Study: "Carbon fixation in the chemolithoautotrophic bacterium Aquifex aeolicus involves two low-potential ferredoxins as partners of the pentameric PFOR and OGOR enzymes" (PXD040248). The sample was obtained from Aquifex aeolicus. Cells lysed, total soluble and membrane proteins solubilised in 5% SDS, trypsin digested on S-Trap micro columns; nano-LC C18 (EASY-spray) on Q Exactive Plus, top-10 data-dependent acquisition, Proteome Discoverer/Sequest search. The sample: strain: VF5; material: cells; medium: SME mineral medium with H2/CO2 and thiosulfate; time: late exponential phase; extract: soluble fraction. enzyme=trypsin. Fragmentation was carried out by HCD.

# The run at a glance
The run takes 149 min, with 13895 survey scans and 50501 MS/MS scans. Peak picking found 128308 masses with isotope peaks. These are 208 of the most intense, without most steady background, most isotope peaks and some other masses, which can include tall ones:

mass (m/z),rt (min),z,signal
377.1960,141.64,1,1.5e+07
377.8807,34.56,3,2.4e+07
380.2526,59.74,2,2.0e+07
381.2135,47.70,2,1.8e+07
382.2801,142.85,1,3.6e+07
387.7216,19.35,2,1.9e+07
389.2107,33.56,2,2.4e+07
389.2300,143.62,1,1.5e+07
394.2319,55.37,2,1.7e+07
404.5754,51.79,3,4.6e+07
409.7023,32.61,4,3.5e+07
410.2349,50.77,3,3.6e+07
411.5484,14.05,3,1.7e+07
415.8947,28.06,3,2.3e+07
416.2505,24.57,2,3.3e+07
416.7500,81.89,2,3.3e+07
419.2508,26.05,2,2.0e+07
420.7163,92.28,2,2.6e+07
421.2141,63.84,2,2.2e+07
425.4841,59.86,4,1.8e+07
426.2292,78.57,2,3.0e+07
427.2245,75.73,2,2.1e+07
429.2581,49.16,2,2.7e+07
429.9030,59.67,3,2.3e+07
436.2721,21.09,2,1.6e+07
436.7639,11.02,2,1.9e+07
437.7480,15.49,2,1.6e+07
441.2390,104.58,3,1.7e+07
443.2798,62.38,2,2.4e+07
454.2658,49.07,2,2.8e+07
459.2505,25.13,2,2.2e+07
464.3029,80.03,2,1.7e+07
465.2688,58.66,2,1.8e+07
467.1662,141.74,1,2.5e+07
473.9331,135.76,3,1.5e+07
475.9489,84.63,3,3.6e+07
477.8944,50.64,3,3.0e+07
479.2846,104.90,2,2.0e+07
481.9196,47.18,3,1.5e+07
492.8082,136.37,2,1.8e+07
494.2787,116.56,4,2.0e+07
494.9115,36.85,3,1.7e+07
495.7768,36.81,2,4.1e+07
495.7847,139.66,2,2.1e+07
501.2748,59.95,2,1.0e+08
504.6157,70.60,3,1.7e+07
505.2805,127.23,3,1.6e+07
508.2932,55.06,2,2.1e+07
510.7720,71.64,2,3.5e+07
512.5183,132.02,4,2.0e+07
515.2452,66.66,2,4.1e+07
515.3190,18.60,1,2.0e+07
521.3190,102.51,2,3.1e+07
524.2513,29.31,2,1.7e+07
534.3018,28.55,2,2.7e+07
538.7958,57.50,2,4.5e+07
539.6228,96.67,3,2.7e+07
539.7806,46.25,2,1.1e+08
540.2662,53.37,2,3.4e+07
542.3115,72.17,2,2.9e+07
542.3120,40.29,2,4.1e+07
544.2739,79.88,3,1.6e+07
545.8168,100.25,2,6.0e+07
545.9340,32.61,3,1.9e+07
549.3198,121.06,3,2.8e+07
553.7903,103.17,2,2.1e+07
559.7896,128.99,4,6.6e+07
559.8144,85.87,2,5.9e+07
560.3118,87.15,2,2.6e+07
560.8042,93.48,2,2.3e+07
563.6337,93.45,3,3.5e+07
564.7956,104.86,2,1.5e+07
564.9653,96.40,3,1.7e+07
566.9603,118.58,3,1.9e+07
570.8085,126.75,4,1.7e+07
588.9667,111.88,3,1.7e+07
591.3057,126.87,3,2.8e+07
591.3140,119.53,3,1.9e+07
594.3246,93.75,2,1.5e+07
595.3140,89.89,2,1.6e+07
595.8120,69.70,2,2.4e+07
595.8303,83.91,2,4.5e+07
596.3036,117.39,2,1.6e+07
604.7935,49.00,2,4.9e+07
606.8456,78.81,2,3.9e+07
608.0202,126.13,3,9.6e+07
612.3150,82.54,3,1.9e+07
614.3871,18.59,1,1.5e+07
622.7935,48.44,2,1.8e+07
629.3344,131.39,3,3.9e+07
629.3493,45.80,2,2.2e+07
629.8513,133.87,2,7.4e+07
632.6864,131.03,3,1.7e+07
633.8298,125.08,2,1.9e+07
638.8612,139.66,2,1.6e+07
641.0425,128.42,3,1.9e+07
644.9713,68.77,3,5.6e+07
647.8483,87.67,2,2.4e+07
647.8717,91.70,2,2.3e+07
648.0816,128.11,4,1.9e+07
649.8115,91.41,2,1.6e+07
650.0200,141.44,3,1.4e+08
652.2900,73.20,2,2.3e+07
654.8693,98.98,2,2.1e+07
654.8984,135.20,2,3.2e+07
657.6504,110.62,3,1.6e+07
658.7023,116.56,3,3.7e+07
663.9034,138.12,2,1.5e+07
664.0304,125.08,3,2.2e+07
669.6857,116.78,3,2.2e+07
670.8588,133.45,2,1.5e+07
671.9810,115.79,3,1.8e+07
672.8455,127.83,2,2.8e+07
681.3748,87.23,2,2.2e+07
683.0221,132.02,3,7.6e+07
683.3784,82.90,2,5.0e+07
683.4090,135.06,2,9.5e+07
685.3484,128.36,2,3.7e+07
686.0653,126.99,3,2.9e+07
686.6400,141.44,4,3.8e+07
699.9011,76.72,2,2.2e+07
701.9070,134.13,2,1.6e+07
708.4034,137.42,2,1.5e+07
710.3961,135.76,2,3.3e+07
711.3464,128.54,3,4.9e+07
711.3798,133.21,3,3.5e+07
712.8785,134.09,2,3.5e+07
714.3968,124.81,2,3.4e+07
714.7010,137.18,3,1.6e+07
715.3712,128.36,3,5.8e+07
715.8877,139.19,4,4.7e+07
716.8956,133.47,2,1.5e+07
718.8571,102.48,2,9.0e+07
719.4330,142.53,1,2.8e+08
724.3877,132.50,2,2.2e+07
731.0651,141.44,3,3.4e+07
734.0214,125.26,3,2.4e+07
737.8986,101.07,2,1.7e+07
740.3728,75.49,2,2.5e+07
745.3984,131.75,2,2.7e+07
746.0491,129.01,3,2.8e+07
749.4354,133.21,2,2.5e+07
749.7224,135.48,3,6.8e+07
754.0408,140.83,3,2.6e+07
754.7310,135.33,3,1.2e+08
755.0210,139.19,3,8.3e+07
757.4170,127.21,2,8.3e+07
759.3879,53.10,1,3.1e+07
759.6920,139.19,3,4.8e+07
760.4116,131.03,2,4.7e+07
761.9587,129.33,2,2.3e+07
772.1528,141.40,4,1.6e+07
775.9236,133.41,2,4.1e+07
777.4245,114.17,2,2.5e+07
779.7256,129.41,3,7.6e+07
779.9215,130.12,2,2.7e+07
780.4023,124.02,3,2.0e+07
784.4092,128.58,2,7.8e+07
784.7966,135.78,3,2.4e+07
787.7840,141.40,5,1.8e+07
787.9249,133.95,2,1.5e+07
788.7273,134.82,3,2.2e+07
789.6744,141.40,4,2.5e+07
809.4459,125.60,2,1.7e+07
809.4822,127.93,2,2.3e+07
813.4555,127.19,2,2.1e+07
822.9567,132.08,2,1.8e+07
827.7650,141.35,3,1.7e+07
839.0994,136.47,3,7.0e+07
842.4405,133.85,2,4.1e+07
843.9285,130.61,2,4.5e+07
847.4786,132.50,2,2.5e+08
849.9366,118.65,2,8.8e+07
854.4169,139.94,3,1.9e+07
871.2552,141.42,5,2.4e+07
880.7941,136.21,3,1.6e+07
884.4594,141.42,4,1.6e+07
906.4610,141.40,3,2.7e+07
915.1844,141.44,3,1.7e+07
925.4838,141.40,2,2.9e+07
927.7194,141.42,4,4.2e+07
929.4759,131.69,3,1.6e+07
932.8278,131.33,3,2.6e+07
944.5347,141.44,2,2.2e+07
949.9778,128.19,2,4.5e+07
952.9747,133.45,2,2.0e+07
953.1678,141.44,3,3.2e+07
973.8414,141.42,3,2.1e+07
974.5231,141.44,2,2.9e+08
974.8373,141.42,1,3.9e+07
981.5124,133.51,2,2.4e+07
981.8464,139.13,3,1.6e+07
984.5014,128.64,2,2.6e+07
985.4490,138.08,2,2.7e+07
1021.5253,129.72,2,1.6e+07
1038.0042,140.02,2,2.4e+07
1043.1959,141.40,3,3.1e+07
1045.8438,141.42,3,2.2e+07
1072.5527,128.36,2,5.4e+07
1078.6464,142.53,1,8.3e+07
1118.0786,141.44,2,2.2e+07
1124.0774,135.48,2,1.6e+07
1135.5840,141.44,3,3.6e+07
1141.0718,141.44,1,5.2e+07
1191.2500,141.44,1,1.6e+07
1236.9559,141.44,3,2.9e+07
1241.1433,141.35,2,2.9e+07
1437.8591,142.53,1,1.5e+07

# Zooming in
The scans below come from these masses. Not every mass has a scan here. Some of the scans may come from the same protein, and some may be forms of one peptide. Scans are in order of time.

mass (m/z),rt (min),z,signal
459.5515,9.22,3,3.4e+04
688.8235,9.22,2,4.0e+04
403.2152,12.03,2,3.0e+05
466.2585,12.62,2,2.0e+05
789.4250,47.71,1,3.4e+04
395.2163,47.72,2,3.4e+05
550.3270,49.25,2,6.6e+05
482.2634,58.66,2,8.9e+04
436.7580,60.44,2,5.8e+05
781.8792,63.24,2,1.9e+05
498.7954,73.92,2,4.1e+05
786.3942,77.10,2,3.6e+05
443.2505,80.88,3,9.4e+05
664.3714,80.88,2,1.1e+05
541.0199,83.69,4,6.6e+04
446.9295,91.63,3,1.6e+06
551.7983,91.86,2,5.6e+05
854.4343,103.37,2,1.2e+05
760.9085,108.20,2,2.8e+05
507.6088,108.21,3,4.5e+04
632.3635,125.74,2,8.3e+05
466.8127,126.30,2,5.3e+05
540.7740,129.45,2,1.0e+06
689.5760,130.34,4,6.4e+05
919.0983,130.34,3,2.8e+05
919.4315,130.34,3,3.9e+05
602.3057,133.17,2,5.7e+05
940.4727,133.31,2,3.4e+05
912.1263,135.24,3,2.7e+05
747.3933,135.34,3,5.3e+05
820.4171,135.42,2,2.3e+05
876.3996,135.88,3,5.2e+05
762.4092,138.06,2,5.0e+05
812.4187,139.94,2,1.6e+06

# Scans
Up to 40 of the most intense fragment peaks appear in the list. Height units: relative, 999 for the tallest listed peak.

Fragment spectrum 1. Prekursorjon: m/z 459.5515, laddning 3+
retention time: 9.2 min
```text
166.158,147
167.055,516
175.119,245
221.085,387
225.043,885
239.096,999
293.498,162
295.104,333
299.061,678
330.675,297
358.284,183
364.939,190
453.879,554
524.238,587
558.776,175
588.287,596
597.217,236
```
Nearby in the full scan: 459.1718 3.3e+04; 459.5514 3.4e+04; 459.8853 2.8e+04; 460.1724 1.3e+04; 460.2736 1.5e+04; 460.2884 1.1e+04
Interpreted peaks: 175.119 = y1 +R, 330.675 = y5++, 524.238 = y8++ +EEE, 588.287 = y9++ +K, 453.879 = prec-NH3+++
Sequence: SNKEEEERAER
Certainty: very likely

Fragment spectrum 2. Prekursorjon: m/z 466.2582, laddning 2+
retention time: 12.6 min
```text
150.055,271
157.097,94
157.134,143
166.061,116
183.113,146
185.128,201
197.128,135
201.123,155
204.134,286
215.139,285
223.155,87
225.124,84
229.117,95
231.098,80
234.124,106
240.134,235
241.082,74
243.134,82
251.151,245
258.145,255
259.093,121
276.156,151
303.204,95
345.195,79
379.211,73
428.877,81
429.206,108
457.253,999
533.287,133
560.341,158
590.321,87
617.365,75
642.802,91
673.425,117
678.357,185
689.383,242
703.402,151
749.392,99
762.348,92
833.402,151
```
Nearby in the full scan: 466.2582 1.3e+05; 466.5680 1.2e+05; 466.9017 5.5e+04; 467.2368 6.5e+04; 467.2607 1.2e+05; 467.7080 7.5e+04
Interpreted peaks: 204.134 = y2 +GK, 303.204 = y3 +V, 560.341 = y5 +KE, 673.425 = y6 +I, 259.093 = b2 +EE, 241.082 = b2-H2O, 231.098 = a2, 457.253 = prec-H2O++
Sequence: EEIKEVGK
Certainty: likely

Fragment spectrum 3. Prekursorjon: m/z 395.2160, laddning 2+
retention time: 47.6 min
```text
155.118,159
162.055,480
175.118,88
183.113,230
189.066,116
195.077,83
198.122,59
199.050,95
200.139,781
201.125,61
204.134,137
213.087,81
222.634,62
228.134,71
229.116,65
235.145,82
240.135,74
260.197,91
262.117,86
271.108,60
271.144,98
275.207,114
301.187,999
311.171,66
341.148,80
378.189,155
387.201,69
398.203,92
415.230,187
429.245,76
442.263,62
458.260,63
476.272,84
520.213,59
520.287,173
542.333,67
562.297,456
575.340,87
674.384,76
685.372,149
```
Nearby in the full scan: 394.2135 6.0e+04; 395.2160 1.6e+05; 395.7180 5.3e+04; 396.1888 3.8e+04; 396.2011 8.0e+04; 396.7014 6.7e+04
Interpreted peaks: 204.134 = y2 +GK, 301.187 = y3 +P, 415.230 = y4 +N, 562.297 = y5 +F, 228.134 = b2 +NL, 398.203 = y4-NH3, 200.139 = a2, 262.117 = int. FN
Sequence: NLFNPGK
Certainty: near certain

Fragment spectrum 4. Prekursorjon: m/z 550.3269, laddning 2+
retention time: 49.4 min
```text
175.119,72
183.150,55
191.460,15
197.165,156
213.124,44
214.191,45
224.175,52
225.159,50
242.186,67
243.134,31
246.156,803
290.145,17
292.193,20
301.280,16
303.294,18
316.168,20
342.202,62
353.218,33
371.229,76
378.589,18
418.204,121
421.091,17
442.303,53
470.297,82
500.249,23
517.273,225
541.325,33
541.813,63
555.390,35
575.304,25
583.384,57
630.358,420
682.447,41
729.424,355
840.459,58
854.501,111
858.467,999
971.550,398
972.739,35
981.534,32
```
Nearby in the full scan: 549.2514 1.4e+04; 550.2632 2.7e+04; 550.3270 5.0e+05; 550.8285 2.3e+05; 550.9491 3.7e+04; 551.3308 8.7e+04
Interpreted peaks: 175.119 = y1 +R, 246.156 = y2 +A, 418.204 = y4 +GD, 517.273 = y5 +V, 630.358 = y6 +I, 729.424 = y7 +V, 858.467 = y8 +E, 971.550 = y9 +I, 242.186 = b2 +KI, 371.229 = b3 +E, 470.297 = b4 +V, 583.384 = b5 +I, 292.193 = b5++, 682.447 = b6 +V, 854.501 = b8 +GD, 500.249 = y5-NH3, 840.459 = y8-H2O, 224.175 = b2-H2O, 225.159 = b2-NH3, 353.218 = b3-H2O, 214.191 = a2, 442.303 = a4, 555.390 = a5, 541.325 = prec-H2O++, 541.813 = prec-NH3++, 243.134 = int. IE, 342.202 = int. IEV
Sequence: KIEVIVGDAR
Certainty: near certain

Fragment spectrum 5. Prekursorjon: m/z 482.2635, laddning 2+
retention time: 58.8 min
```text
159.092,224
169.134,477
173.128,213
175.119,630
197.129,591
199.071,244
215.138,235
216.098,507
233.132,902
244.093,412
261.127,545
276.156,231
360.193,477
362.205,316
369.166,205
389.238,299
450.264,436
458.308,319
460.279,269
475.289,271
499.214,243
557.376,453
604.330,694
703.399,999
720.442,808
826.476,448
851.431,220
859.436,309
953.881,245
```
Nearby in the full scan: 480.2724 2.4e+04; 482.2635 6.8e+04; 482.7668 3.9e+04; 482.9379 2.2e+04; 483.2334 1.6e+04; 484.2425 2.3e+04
Interpreted peaks: 362.205 = y4, 475.289 = y5 +I, 604.330 = y6 +E, 703.399 = y7 +V, 261.127 = b2 +M(ox)L, 360.193 = b3 +V, 197.129 = b2-CH4SO, 233.132 = a2, 450.264 = prec-CH4SO++, 216.098 = int. SGA
Sequence: M(ox)LVEISGAK
Certainty: near certain

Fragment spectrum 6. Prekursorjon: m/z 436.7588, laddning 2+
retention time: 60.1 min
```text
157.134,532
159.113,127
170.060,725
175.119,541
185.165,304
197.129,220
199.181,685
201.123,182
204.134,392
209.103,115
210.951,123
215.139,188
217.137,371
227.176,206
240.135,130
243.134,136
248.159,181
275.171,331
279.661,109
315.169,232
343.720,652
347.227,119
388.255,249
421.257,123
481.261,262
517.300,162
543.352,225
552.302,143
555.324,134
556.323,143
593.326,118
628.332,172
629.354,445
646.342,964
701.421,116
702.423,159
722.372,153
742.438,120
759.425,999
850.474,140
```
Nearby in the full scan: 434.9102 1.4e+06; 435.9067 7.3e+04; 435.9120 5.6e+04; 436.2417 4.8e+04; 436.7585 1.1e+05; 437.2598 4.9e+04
Interpreted peaks: 275.171 = y3 +GAK, 388.255 = y4 +L, 517.300 = y5 +E, 646.342 = y6 +E, 759.425 = y7 +L, 227.176 = b2 +IL, 201.123 = y2-NH3, 628.332 = y6-H2O, 199.181 = a2
Sequence: ILEELGAK
Certainty: near certain

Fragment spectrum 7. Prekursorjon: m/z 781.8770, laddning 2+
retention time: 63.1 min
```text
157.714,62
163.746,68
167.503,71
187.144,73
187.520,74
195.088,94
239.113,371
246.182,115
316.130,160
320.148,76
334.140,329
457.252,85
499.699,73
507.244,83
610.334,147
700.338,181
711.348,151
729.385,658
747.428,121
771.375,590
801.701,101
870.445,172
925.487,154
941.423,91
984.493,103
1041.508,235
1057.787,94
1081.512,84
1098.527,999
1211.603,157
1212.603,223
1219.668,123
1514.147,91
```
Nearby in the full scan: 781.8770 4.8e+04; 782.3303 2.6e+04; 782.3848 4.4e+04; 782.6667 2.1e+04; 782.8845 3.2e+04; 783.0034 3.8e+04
Interpreted peaks: 457.252 = y5, 700.338 = y7 +EN, 771.375 = y8 +A, 870.445 = y9 +V, 984.493 = y10 +N, 1041.508 = y11 +G, 1098.527 = y12 +G, 1211.603 = y13 +I, 1081.512 = y12-NH3, 334.140 = b3-H2O, 1212.603 = y13 13C
Sequence: YSTIGGNVAENAGGPR
Certainty: very likely

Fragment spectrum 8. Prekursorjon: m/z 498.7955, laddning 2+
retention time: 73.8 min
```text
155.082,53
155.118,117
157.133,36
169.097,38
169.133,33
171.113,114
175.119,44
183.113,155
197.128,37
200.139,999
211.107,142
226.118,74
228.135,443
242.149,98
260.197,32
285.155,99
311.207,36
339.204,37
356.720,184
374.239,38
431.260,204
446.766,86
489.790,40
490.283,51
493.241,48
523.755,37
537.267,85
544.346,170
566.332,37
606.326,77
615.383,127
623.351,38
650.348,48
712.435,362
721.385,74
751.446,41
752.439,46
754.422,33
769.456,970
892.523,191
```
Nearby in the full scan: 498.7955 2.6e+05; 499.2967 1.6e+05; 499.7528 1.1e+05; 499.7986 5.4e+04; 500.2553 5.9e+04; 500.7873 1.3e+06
Interpreted peaks: 260.197 = y2 +LK, 374.239 = y3 +N, 431.260 = y4 +G, 544.346 = y5 +L, 615.383 = y6 +A, 712.435 = y7 +P, 356.720 = y7++, 769.456 = y8 +G, 228.135 = b2 +NL, 285.155 = b3 +G, 566.332 = b6 +PAL, 623.351 = b7 +G, 211.107 = b2-NH3, 606.326 = b7-NH3, 200.139 = a2, 489.790 = prec-H2O++, 490.283 = prec-NH3++, 155.082 = int. GP, 169.097 = int. PA, 171.113 = int. LG, 226.118 = int. GPA, 242.149 = int. ALG, 339.204 = int. LGPA
Sequence: NLGPALGNLK
Certainty: near certain

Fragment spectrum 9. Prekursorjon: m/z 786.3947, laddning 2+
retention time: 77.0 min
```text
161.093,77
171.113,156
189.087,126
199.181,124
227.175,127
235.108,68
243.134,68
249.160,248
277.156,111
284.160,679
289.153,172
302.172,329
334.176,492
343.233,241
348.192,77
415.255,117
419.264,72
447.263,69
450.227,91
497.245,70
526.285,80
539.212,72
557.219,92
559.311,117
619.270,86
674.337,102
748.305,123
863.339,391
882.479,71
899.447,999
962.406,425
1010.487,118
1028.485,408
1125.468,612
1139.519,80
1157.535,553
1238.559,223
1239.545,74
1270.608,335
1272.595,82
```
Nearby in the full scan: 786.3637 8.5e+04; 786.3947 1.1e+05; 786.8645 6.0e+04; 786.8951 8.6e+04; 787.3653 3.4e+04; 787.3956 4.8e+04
Interpreted peaks: 343.233 = y3 +PVK, 559.311 = y5 +SE, 674.337 = y6 +D, 899.447 = y8 +PQ, 450.227 = y8++, 1028.485 = y9 +E, 1157.535 = y10 +E, 1270.608 = y11 +L, 189.087 = b2 +ST, 302.172 = b3 +L, 415.255 = b4 +L, 1010.487 = y9-H2O, 1139.519 = y10-H2O, 284.160 = b3-H2O, 526.285 = b5-H2O, 161.093 = a2, 199.181 = int. LL-CO, 227.175 = int. LL, 243.134 = int. LE, 557.219 = int. PQDSE
Sequence: STLLEEPQDSEPVK
Certainty: near certain
Probably co-isolated: VAYIYVDENDNEK/2 at m/z 786.36, with 171.113 = b2, 334.176 = b3, 447.263 = b4, 619.270 = y5, 863.339 = y7, 962.406 = y8, 1125.468 = y9, 1238.559 = y10

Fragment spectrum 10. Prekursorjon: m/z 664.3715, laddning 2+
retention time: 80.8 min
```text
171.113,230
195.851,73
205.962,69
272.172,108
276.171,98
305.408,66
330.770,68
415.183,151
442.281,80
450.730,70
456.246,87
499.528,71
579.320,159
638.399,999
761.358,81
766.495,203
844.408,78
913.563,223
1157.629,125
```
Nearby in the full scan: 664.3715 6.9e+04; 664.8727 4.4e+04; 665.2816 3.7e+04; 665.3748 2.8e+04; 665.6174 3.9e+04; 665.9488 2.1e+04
Interpreted peaks: 272.172 = y2 +PR, 442.281 = y4 +GL, 638.399 = y6 +PV, 766.495 = y7 +K, 913.563 = y8 +F, 1157.629 = y10 +ED, 579.320 = y10++, 171.113 = b2 +AV, 415.183 = b4 +ED, 276.171 = int. FK
Sequence: AVEDFKPVGLPR
Certainty: near certain

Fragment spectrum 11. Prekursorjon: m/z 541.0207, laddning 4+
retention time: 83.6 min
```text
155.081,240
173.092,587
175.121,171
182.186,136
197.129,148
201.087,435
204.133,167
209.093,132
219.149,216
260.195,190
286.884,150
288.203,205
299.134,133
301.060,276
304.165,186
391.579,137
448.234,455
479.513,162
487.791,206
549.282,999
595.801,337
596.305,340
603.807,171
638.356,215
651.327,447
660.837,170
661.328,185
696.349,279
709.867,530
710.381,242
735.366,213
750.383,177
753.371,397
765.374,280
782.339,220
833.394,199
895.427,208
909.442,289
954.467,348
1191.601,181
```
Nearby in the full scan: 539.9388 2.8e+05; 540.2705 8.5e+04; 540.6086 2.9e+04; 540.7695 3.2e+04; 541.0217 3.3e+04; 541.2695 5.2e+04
Interpreted peaks: 175.121 = y1 +R, 288.203 = y2 +I, 448.234 = y3 +C(cam), 549.282 = y4 +T, 696.349 = y5 +F, 753.371 = y6 +G, 603.807 = b10++, 660.837 = b11++ +N, 735.366 = y6-H2O
Sequence: NKEIKPGFYENSGFTC(cam)IR via the M+1 peak
Certainty: very likely

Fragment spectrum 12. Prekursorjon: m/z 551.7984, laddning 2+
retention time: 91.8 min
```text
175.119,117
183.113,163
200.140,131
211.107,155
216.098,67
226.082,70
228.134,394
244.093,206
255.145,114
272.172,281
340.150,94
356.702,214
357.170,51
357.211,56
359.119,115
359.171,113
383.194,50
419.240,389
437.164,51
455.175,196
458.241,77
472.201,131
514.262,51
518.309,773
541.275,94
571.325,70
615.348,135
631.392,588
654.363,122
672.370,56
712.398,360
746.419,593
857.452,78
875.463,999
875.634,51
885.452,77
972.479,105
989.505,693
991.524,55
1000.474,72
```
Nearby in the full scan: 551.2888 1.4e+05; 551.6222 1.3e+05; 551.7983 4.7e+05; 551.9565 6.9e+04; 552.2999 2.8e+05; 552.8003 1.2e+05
Interpreted peaks: 175.119 = y1 +R, 272.172 = y2 +P, 419.240 = y3 +F, 518.309 = y4 +V, 631.392 = y5 +I, 746.419 = y6 +D, 875.463 = y7 +E, 989.505 = y8 +N, 228.134 = b2 +IN, 472.201 = b4 +ED, 255.145 = y2-NH3, 857.452 = y7-H2O, 972.479 = y8-NH3, 211.107 = b2-NH3, 340.150 = b3-NH3, 455.175 = b4-NH3, 200.140 = a2, 216.098 = int. NE-CO, 226.082 = int. NE-H2O, 244.093 = int. NE, 359.119 = int. NED
Sequence: INEDIVFPR
Certainty: near certain

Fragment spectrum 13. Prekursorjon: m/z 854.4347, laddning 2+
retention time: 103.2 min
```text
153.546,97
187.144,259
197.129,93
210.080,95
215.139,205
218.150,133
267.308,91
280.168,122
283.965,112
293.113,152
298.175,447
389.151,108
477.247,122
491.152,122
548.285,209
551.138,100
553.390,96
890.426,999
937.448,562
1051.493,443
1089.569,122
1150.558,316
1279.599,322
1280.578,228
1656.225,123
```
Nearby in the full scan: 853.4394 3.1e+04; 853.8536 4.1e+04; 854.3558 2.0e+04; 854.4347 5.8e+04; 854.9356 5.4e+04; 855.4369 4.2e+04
Interpreted peaks: 218.150 = y2 +AK, 477.247 = y4 +QM, 548.285 = y5 +A, 937.448 = y8 +PEY, 1051.493 = y9 +N, 1150.558 = y10 +V, 1279.599 = y11 +E, 215.139 = b2 +LT, 197.129 = b2-H2O, 298.175 = b3-H2O, 187.144 = a2, 293.113 = int. EY
Sequence: LTTIEVNPEYAQMAK
Certainty: near certain

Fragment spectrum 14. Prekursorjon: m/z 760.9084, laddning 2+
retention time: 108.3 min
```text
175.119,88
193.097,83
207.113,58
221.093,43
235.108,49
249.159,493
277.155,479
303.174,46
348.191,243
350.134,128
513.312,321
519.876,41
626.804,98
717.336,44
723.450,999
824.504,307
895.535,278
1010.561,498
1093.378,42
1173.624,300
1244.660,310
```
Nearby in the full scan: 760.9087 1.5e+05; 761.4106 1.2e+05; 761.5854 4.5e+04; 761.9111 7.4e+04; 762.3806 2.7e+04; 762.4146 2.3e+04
Interpreted peaks: 175.119 = y1 +R, 303.174 = y2 +Q, 513.312 = y4 +PI, 723.450 = y6 +PI, 824.504 = y7 +T, 895.535 = y8 +A, 1010.561 = y9 +D, 1173.624 = y10 +Y, 1244.660 = y11 +A, 277.155 = b2 +LY, 348.191 = b3 +A, 249.159 = a2, 207.113 = int. YA-CO, 235.108 = int. YA, 350.134 = int. AYD
Sequence: LYAYDATPIPIQR
Certainty: near certain

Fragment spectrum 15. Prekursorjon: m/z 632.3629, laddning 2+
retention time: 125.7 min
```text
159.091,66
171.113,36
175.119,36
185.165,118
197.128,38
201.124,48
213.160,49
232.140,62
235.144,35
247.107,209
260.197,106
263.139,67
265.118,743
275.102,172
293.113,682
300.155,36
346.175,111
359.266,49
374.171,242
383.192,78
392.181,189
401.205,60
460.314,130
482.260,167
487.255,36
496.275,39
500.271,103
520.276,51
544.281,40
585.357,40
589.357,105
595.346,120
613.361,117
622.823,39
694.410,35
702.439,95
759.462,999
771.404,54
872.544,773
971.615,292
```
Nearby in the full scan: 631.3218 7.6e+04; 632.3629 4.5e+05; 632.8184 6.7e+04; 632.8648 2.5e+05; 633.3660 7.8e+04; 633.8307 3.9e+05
Interpreted peaks: 260.197 = y2 +IK, 359.266 = y3 +V, 460.314 = y4 +T, 589.357 = y5 +E, 702.439 = y6 +L, 759.462 = y7 +G, 872.544 = y8 +L, 971.615 = y9 +V, 293.113 = b2 +EY, 392.181 = b3 +V, 275.102 = b2-H2O, 374.171 = b3-H2O, 487.255 = b4-H2O, 544.281 = b5-H2O, 265.118 = a2, 171.113 = int. LG, 185.165 = int. VL-CO, 201.124 = int. TV, 213.160 = int. VL, 235.144 = int. YV-CO, 263.139 = int. YV, 300.155 = int. GLE, 401.205 = int. GLET
Sequence: EYVLGLETVIK
Certainty: near certain

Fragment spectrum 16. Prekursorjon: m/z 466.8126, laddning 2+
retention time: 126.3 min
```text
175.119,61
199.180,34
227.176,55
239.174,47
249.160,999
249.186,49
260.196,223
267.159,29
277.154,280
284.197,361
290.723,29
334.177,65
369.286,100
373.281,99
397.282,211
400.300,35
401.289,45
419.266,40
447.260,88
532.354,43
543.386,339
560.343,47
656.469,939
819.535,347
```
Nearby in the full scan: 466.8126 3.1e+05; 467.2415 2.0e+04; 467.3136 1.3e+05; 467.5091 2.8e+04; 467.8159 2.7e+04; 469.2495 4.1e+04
Interpreted peaks: 260.196 = y2 +LK, 373.281 = y3 +I, 543.386 = y5 +GL, 656.469 = y6 +L, 819.535 = y7 +Y, 277.154 = b2 +LY, 447.260 = b4 +LG, 560.343 = b5 +L, 249.160 = a2, 419.266 = a4, 199.180 = int. LI-CO, 227.176 = int. LI, 284.197 = int. LGL, 334.177 = int. YLG, 397.282 = int. LGLI
Sequence: LYLGLILK
Certainty: near certain

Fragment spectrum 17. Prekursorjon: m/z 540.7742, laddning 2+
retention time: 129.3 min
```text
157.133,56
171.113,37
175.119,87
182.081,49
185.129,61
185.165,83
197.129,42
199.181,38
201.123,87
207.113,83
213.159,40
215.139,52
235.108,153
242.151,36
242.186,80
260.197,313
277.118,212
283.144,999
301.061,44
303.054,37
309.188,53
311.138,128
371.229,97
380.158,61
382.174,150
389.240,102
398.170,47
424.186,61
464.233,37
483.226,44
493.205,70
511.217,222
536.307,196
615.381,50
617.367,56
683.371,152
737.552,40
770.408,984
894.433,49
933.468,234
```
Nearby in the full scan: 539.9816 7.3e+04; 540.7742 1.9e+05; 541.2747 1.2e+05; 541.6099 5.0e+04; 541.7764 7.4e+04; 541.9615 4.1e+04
Interpreted peaks: 260.197 = y2 +LK, 389.240 = y3 +E, 536.307 = y4 +F, 683.371 = y5 +F, 770.408 = y6 +S, 933.468 = y7 +Y, 311.138 = b2 +FY, 398.170 = b3 +S, 242.186 = y2-H2O, 371.229 = y3-H2O, 380.158 = b3-H2O, 283.144 = a2, 207.113 = int. SF-CO, 235.108 = int. SF, 277.118 = int. FE, 382.174 = int. SFF, 424.186 = int. FFE, 511.217 = int. SFFE
Sequence: FYSFFELK
Certainty: near certain

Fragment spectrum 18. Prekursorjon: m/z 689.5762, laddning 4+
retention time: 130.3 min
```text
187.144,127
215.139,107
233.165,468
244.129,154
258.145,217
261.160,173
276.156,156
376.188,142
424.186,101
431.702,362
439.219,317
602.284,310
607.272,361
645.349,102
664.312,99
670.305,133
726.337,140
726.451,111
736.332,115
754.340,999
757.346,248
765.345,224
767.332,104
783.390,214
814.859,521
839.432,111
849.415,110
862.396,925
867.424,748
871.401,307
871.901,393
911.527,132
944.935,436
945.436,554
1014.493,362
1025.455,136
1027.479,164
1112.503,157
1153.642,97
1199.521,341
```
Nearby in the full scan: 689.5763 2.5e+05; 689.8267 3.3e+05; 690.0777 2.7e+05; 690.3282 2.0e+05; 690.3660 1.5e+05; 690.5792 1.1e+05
Interpreted peaks: 276.156 = y2 +EK, 439.219 = y3 +Y, 602.284 = y4 +Y, 765.345 = y5 +Y, 862.396 = y6 +P, 431.702 = y6++, 1025.455 = y7 +Y, 1112.503 = y8 +S, 1199.521 = y9 +S, 664.312 = y10++ +K, 757.346 = y12++ +AD, 814.859 = y13++ +D, 871.401 = y14++ +I, 944.935 = y15++ +F, 258.145 = b2 +KE, 607.272 = b5 +SFD, 754.340 = b6 +F, 867.424 = b7 +I, 1014.493 = b8 +F, 736.332 = b6-H2O, 849.415 = b7-H2O, 839.432 = a7, 233.165 = int. FI-CO, 244.129 = int. DK, 261.160 = int. FI, 376.188 = int. DFI, 424.186 = int. YPY, 871.901 = y14++ 13C, 945.436 = y15++ 13C
Sequence: KESFDFIFIDADKSSYPYYYEK
Certainty: near certain

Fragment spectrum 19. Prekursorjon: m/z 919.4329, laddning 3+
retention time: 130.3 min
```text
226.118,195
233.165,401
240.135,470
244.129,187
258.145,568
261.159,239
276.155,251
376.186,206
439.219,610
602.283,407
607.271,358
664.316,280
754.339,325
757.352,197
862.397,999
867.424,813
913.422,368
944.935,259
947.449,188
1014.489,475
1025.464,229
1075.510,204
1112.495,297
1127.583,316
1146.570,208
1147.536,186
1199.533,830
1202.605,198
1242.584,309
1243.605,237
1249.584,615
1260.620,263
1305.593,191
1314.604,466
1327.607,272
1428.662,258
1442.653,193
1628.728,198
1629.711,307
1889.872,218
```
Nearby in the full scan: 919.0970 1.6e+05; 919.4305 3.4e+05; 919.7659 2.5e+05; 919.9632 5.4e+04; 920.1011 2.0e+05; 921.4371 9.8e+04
Interpreted peaks: 276.155 = y2 +EK, 439.219 = y3 +Y, 602.283 = y4 +Y, 862.397 = y6 +PY, 1025.464 = y7 +Y, 1112.495 = y8 +S, 1199.533 = y9 +S, 1327.607 = y10 +K, 664.316 = y10++, 1442.653 = y11 +D, 757.352 = y12++ +A, 1628.728 = y13 +D, 944.935 = y15++ +FI, 1249.584 = y20++, 258.145 = b2 +KE, 607.271 = b5 +SFD, 754.339 = b6 +F, 867.424 = b7 +I, 1014.489 = b8 +F, 1127.583 = b9 +I, 1242.584 = b10 +D, 1428.662 = b12 +AD, 947.449 = b16++, 1305.593 = y21-NH3++, 240.135 = b2-H2O, 913.422 = prec-NH3+++, 233.165 = int. FI-CO, 244.129 = int. DK, 261.159 = int. FI, 376.186 = int. DFI
Sequence: KESFDFIFIDADKSSYPYYYEK via the M+1 peak
Certainty: near certain

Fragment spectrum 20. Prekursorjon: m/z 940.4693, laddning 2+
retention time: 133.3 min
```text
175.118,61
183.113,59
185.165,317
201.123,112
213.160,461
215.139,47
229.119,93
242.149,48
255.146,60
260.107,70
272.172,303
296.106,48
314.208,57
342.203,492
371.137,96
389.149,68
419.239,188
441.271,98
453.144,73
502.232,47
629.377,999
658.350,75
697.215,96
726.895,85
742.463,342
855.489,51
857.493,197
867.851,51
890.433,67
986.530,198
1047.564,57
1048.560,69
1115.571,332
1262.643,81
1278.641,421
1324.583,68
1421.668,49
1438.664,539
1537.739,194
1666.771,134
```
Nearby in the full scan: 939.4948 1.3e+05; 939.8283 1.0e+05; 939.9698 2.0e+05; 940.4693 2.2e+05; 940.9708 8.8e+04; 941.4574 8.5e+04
Interpreted peaks: 175.118 = y1 +R, 272.172 = y2 +P, 419.239 = y3 +F, 629.377 = y5 +PI, 742.463 = y6 +I, 857.493 = y7 +D, 986.530 = y8 +E, 1115.571 = y9 +E, 1278.641 = y10 +Y, 1438.664 = y11 +C(cam), 1537.739 = y12 +V, 1666.771 = y13 +E, 213.160 = b2 +LV, 342.203 = b3 +E, 441.271 = b4 +V, 255.146 = y2-NH3, 185.165 = a2, 314.208 = a3, 201.123 = int. VE-CO, 229.119 = int. VE, 260.107 = int. VC(cam), 371.137 = int. EVC(cam)-H2O, 389.149 = int. EVC(cam), 453.144 = int. C(cam)YE
Sequence: LVEVC(cam)YEEDIPIFPR via the M+1 peak
Certainty: near certain

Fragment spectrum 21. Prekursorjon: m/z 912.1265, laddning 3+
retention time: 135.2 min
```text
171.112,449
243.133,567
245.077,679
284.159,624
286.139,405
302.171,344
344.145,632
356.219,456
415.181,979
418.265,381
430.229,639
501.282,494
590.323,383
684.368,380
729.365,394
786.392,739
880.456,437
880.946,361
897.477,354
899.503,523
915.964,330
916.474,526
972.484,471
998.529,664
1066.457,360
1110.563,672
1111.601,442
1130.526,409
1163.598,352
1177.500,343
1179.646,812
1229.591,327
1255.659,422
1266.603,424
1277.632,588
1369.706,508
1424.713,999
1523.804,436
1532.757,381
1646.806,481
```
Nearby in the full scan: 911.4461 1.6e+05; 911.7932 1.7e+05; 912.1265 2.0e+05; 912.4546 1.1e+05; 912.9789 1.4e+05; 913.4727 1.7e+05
Interpreted peaks: 418.265 = y4, 897.477 = y9, 998.529 = y10 +T, 1111.601 = y11 +I, 1255.659 = y13 +GS, 1369.706 = y14 +N, 1532.757 = y15 +Y, 1646.806 = y16 +N, 880.456 = y17++ +L, 915.964 = y18++ +A, 1110.563 = y21++ +FEL, 171.112 = b2 +AV, 286.139 = b3 +D, 415.181 = b4 +E, 284.159 = int. SIT-H2O, 302.171 = int. SIT, 344.145 = int. VDE, 916.474 = y18++ 13C
Sequence: AVDEVFELALNYNGSITGEHGVGLTK via the M+1 peak
Certainty: near certain

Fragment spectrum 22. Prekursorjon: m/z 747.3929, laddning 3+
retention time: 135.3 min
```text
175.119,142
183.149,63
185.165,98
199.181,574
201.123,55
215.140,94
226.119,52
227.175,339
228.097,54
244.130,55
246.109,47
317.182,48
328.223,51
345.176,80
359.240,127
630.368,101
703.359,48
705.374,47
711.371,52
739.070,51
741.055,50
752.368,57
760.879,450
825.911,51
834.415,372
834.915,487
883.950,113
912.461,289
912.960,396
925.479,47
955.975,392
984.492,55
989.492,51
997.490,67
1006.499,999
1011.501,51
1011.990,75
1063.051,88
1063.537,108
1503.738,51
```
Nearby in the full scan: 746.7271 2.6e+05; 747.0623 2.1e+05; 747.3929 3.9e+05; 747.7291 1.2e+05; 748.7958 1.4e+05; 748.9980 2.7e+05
Interpreted peaks: 175.119 = y1 +R, 359.240 = y3 +AI, 630.368 = y5 +RD, 760.879 = y13++, 834.415 = y14++ +F, 883.950 = y15++ +V, 912.461 = y16++ +G, 955.975 = y17++ +S, 1006.499 = y18++ +T, 227.175 = b2 +IL, 328.223 = b3 +T, 1503.738 = y13-NH3, 752.368 = y13-NH3++, 997.490 = y18-H2O++, 199.181 = a2, 741.055 = prec-NH3+++, 215.140 = int. LT, 226.119 = int. SGV-H2O, 228.097 = int. TSG-H2O, 244.130 = int. SGV, 246.109 = int. TSG, 345.176 = int. TSGV, 834.915 = y14++ 13C, 912.960 = y16++ 13C
Sequence: ILTSGVFPSALEFMDRDAIR via the M+2 peak
Certainty: near certain

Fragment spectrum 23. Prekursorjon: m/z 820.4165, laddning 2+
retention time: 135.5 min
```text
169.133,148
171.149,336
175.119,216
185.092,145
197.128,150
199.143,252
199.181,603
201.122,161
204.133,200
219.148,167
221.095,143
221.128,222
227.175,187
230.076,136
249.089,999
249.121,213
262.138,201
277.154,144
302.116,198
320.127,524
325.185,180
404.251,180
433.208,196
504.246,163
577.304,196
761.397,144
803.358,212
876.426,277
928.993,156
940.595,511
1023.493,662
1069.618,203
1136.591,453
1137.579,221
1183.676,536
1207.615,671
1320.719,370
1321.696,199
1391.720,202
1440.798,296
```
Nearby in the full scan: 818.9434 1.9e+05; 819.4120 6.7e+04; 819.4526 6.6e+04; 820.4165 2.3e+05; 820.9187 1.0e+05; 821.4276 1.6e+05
Interpreted peaks: 204.133 = y2 +GK, 404.251 = y4 +TV, 761.397 = y7 +DLE, 876.426 = y8 +D, 1023.493 = y9 +F, 1136.591 = y10 +L, 1207.615 = y11 +A, 1320.719 = y12 +L, 1391.720 = y13 +A, 249.089 = b2 +M(ox)T, 320.127 = b3 +A, 433.208 = b4 +L, 504.246 = b5 +A, 185.092 = b2-CH4SO, 302.116 = b3-H2O, 221.095 = a2, 201.122 = int. TV
Sequence: M(ox)TALALFDDLETVGK
Certainty: near certain

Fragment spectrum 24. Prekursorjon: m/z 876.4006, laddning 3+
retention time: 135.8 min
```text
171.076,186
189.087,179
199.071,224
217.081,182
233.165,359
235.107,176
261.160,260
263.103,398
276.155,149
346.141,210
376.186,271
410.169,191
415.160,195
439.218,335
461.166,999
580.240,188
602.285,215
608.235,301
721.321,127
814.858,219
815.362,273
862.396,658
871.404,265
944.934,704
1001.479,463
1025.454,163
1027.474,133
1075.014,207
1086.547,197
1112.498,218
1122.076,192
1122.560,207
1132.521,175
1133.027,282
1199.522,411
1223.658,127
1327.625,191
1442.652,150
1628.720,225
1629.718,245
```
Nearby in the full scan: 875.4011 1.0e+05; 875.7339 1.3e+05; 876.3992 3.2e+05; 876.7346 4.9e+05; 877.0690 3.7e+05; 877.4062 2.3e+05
Compared with scan 18, the neutral mass is about 128.10 Da lighter. Recurring here: that scan's y4, y6, y7, y8, y9, y13++, y14++ and y15++.
Interpreted peaks: 276.155 = y2 +EK, 439.218 = y3 +Y, 602.285 = y4 +Y, 862.396 = y6 +PY, 1025.454 = y7 +Y, 1112.498 = y8 +S, 1199.522 = y9 +S, 1327.625 = y10 +K, 1442.652 = y11 +D, 1628.720 = y13 +DA, 814.858 = y13++, 871.404 = y14++ +I, 944.934 = y15++ +F, 1001.479 = y16++ +I, 1075.014 = y17++ +F, 1132.521 = y18++ +D, 217.081 = b2 +ES, 199.071 = b2-H2O, 346.141 = b3-H2O, 461.166 = b4-H2O, 608.235 = b5-H2O, 721.321 = b6-H2O, 189.087 = a2, 233.165 = int. FI-CO, 235.107 = int. SF, 261.160 = int. FI, 263.103 = int. FD, 376.186 = int. DFI, 410.169 = int. FDF, 815.362 = y13++ 13C, 1133.027 = y18++ 13C, 1629.718 = y13 13C
Sequence: ESFDFIFIDADKSSYPYYYEK
Certainty: near certain

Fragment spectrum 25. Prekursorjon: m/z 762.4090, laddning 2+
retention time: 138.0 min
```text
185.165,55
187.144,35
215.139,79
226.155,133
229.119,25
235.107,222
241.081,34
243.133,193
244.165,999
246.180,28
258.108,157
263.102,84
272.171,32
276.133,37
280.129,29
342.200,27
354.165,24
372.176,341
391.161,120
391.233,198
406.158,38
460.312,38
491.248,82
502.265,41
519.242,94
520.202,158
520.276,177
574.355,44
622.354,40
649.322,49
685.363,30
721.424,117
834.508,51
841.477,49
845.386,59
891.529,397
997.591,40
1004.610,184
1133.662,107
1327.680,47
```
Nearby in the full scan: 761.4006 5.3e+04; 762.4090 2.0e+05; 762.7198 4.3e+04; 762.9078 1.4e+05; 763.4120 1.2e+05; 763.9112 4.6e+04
Interpreted peaks: 246.180 = y2 +VK, 460.312 = y4 +TL, 574.355 = y5 +N, 721.424 = y6 +F, 834.508 = y7 +L, 891.529 = y8 +G, 1004.610 = y9 +I, 1133.662 = y10 +E, 263.102 = b2 +DF, 391.161 = b3 +Q, 520.202 = b4 +E, 622.354 = y11-H2O++, 235.107 = a2
Sequence: DFQEIGLFNTLVK
Certainty: near certain
Probably co-isolated: RLEIISEIEDEIC(cam)GENIPR/3 at m/z 762.39, with 272.171 = y2, 685.363 = y6, 841.477 = b7, 845.386 = y7, 1327.680 = b11

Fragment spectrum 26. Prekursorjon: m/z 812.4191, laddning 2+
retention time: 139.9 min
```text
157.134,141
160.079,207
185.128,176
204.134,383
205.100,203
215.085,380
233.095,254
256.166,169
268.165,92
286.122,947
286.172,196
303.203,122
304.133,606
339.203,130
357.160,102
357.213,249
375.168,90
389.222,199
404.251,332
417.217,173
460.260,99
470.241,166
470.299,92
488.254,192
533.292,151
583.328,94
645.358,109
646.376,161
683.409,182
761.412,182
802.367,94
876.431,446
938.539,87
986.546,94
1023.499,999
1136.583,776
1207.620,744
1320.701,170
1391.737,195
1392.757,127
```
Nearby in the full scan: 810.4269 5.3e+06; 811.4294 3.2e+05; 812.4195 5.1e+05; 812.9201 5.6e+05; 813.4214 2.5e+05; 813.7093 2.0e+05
Relative to scan 23, the neutral mass is about 15.99 Da lighter. The peaks in common include scan 23's y2, y4, y8, y9, y10, y11, y12 and y13. Shifted by that mass: scan 23's b2 to 233.095, b3 to 304.133, b4 to 417.217, b5 to 488.254.
Interpreted peaks: 204.134 = y2 +GK, 303.203 = y3 +V, 404.251 = y4 +T, 533.292 = y5 +E, 646.376 = y6 +L, 876.431 = y8 +DD, 1023.499 = y9 +F, 1136.583 = y10 +L, 1207.620 = y11 +A, 1320.701 = y12 +L, 1391.737 = y13 +A, 233.095 = b2 +MT, 304.133 = b3 +A, 417.217 = b4 +L, 488.254 = b5 +A, 286.172 = y3-NH3, 215.085 = b2-H2O, 286.122 = b3-H2O, 470.241 = b5-H2O, 583.328 = b6-H2O, 205.100 = a2, 389.222 = a4, 460.260 = a5, 157.134 = int. AL-CO, 185.128 = int. AL, 256.166 = int. ALA, 357.213 = int. TALA
Sequence: MTALALFDDLETVGK
Certainty: near certain

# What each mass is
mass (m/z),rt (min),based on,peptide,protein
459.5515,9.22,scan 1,SNKEEEERAER,dld1
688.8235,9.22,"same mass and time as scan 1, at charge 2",SNKEEEERAER,dld1
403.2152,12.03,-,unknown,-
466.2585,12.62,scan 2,EEIKEVGK (uncertain),"dld1, if the peptide is right"
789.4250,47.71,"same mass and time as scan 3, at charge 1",NLFNPGK,dld1
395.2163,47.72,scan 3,NLFNPGK,dld1
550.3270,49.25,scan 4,KIEVIVGDAR,omt
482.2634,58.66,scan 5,M(ox)LVEISGAK,omt
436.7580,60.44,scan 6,ILEELGAK,dld1
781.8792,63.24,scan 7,YSTIGGNVAENAGGPR,dld1
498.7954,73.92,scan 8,NLGPALGNLK,dld1
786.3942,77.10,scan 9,STLLEEPQDSEPVK,Methyltransferase type 11 domain-containing protein (O67307)
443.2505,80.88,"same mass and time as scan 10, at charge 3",AVEDFKPVGLPR,dld1
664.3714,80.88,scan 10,AVEDFKPVGLPR,dld1
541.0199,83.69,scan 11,NKEIKPGFYENSGFTC(cam)IR via the M+1 peak,Methyltransferase type 11 domain-containing protein (O67307)
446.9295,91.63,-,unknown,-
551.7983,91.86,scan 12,INEDIVFPR,dld1
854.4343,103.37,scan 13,LTTIEVNPEYAQMAK,omt
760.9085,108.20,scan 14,LYAYDATPIPIQR,dld1
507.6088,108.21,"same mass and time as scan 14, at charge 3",LYAYDATPIPIQR,dld1
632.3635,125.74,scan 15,EYVLGLETVIK,dld1
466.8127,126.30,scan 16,LYLGLILK,Methyltransferase type 11 domain-containing protein (O67307)
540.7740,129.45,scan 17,FYSFFELK,Methyltransferase type 11 domain-containing protein (O67307)
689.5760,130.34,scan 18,KESFDFIFIDADKSSYPYYYEK,omt
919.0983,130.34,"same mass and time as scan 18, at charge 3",KESFDFIFIDADKSSYPYYYEK,omt
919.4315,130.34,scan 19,KESFDFIFIDADKSSYPYYYEK via the M+1 peak,omt
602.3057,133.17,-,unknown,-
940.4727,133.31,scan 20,LVEVC(cam)YEEDIPIFPR via the M+1 peak,dld1
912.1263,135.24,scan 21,AVDEVFELALNYNGSITGEHGVGLTK via the M+1 peak,dld1
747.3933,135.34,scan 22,ILTSGVFPSALEFMDRDAIR via the M+2 peak,dld1
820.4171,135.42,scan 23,M(ox)TALALFDDLETVGK,dld1
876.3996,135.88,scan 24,ESFDFIFIDADKSSYPYYYEK,omt
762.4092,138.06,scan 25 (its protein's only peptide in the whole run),DFQEIGLFNTLVK,Response regulatory domain-containing protein (O66860) (rests on one peptide)
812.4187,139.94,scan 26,MTALALFDDLETVGK,dld1

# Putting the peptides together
- Scans 1, 3, 6, 7, 8, 10, 12, 14, 15, 20, 21, 22, 23 and 26: 13 peptides of D-lactate dehydrogenase (dld1, O67645). These scans cover residues 49-61, 79-93, 161-176, 185-195, 244-258, 263-294, 321-328, 347-356, 360-368, 409-445 and 472-478 of its 482 residues. Scan 2 may belong here too.
- Scans 4, 5, 13, 18, 19 and 24: 5 peptides of O-methyltransferase (omt, O67476). These scans cover residues 52-60, 86-100, 111-120 and 128-149 of its 212 residues.
- Scans 9, 11, 16 and 17: 4 peptides of Methyltransferase type 11 domain-containing protein (aq_1270, O67307). These scans cover residues 112-119, 143-150 and 164-195 of its 200 residues.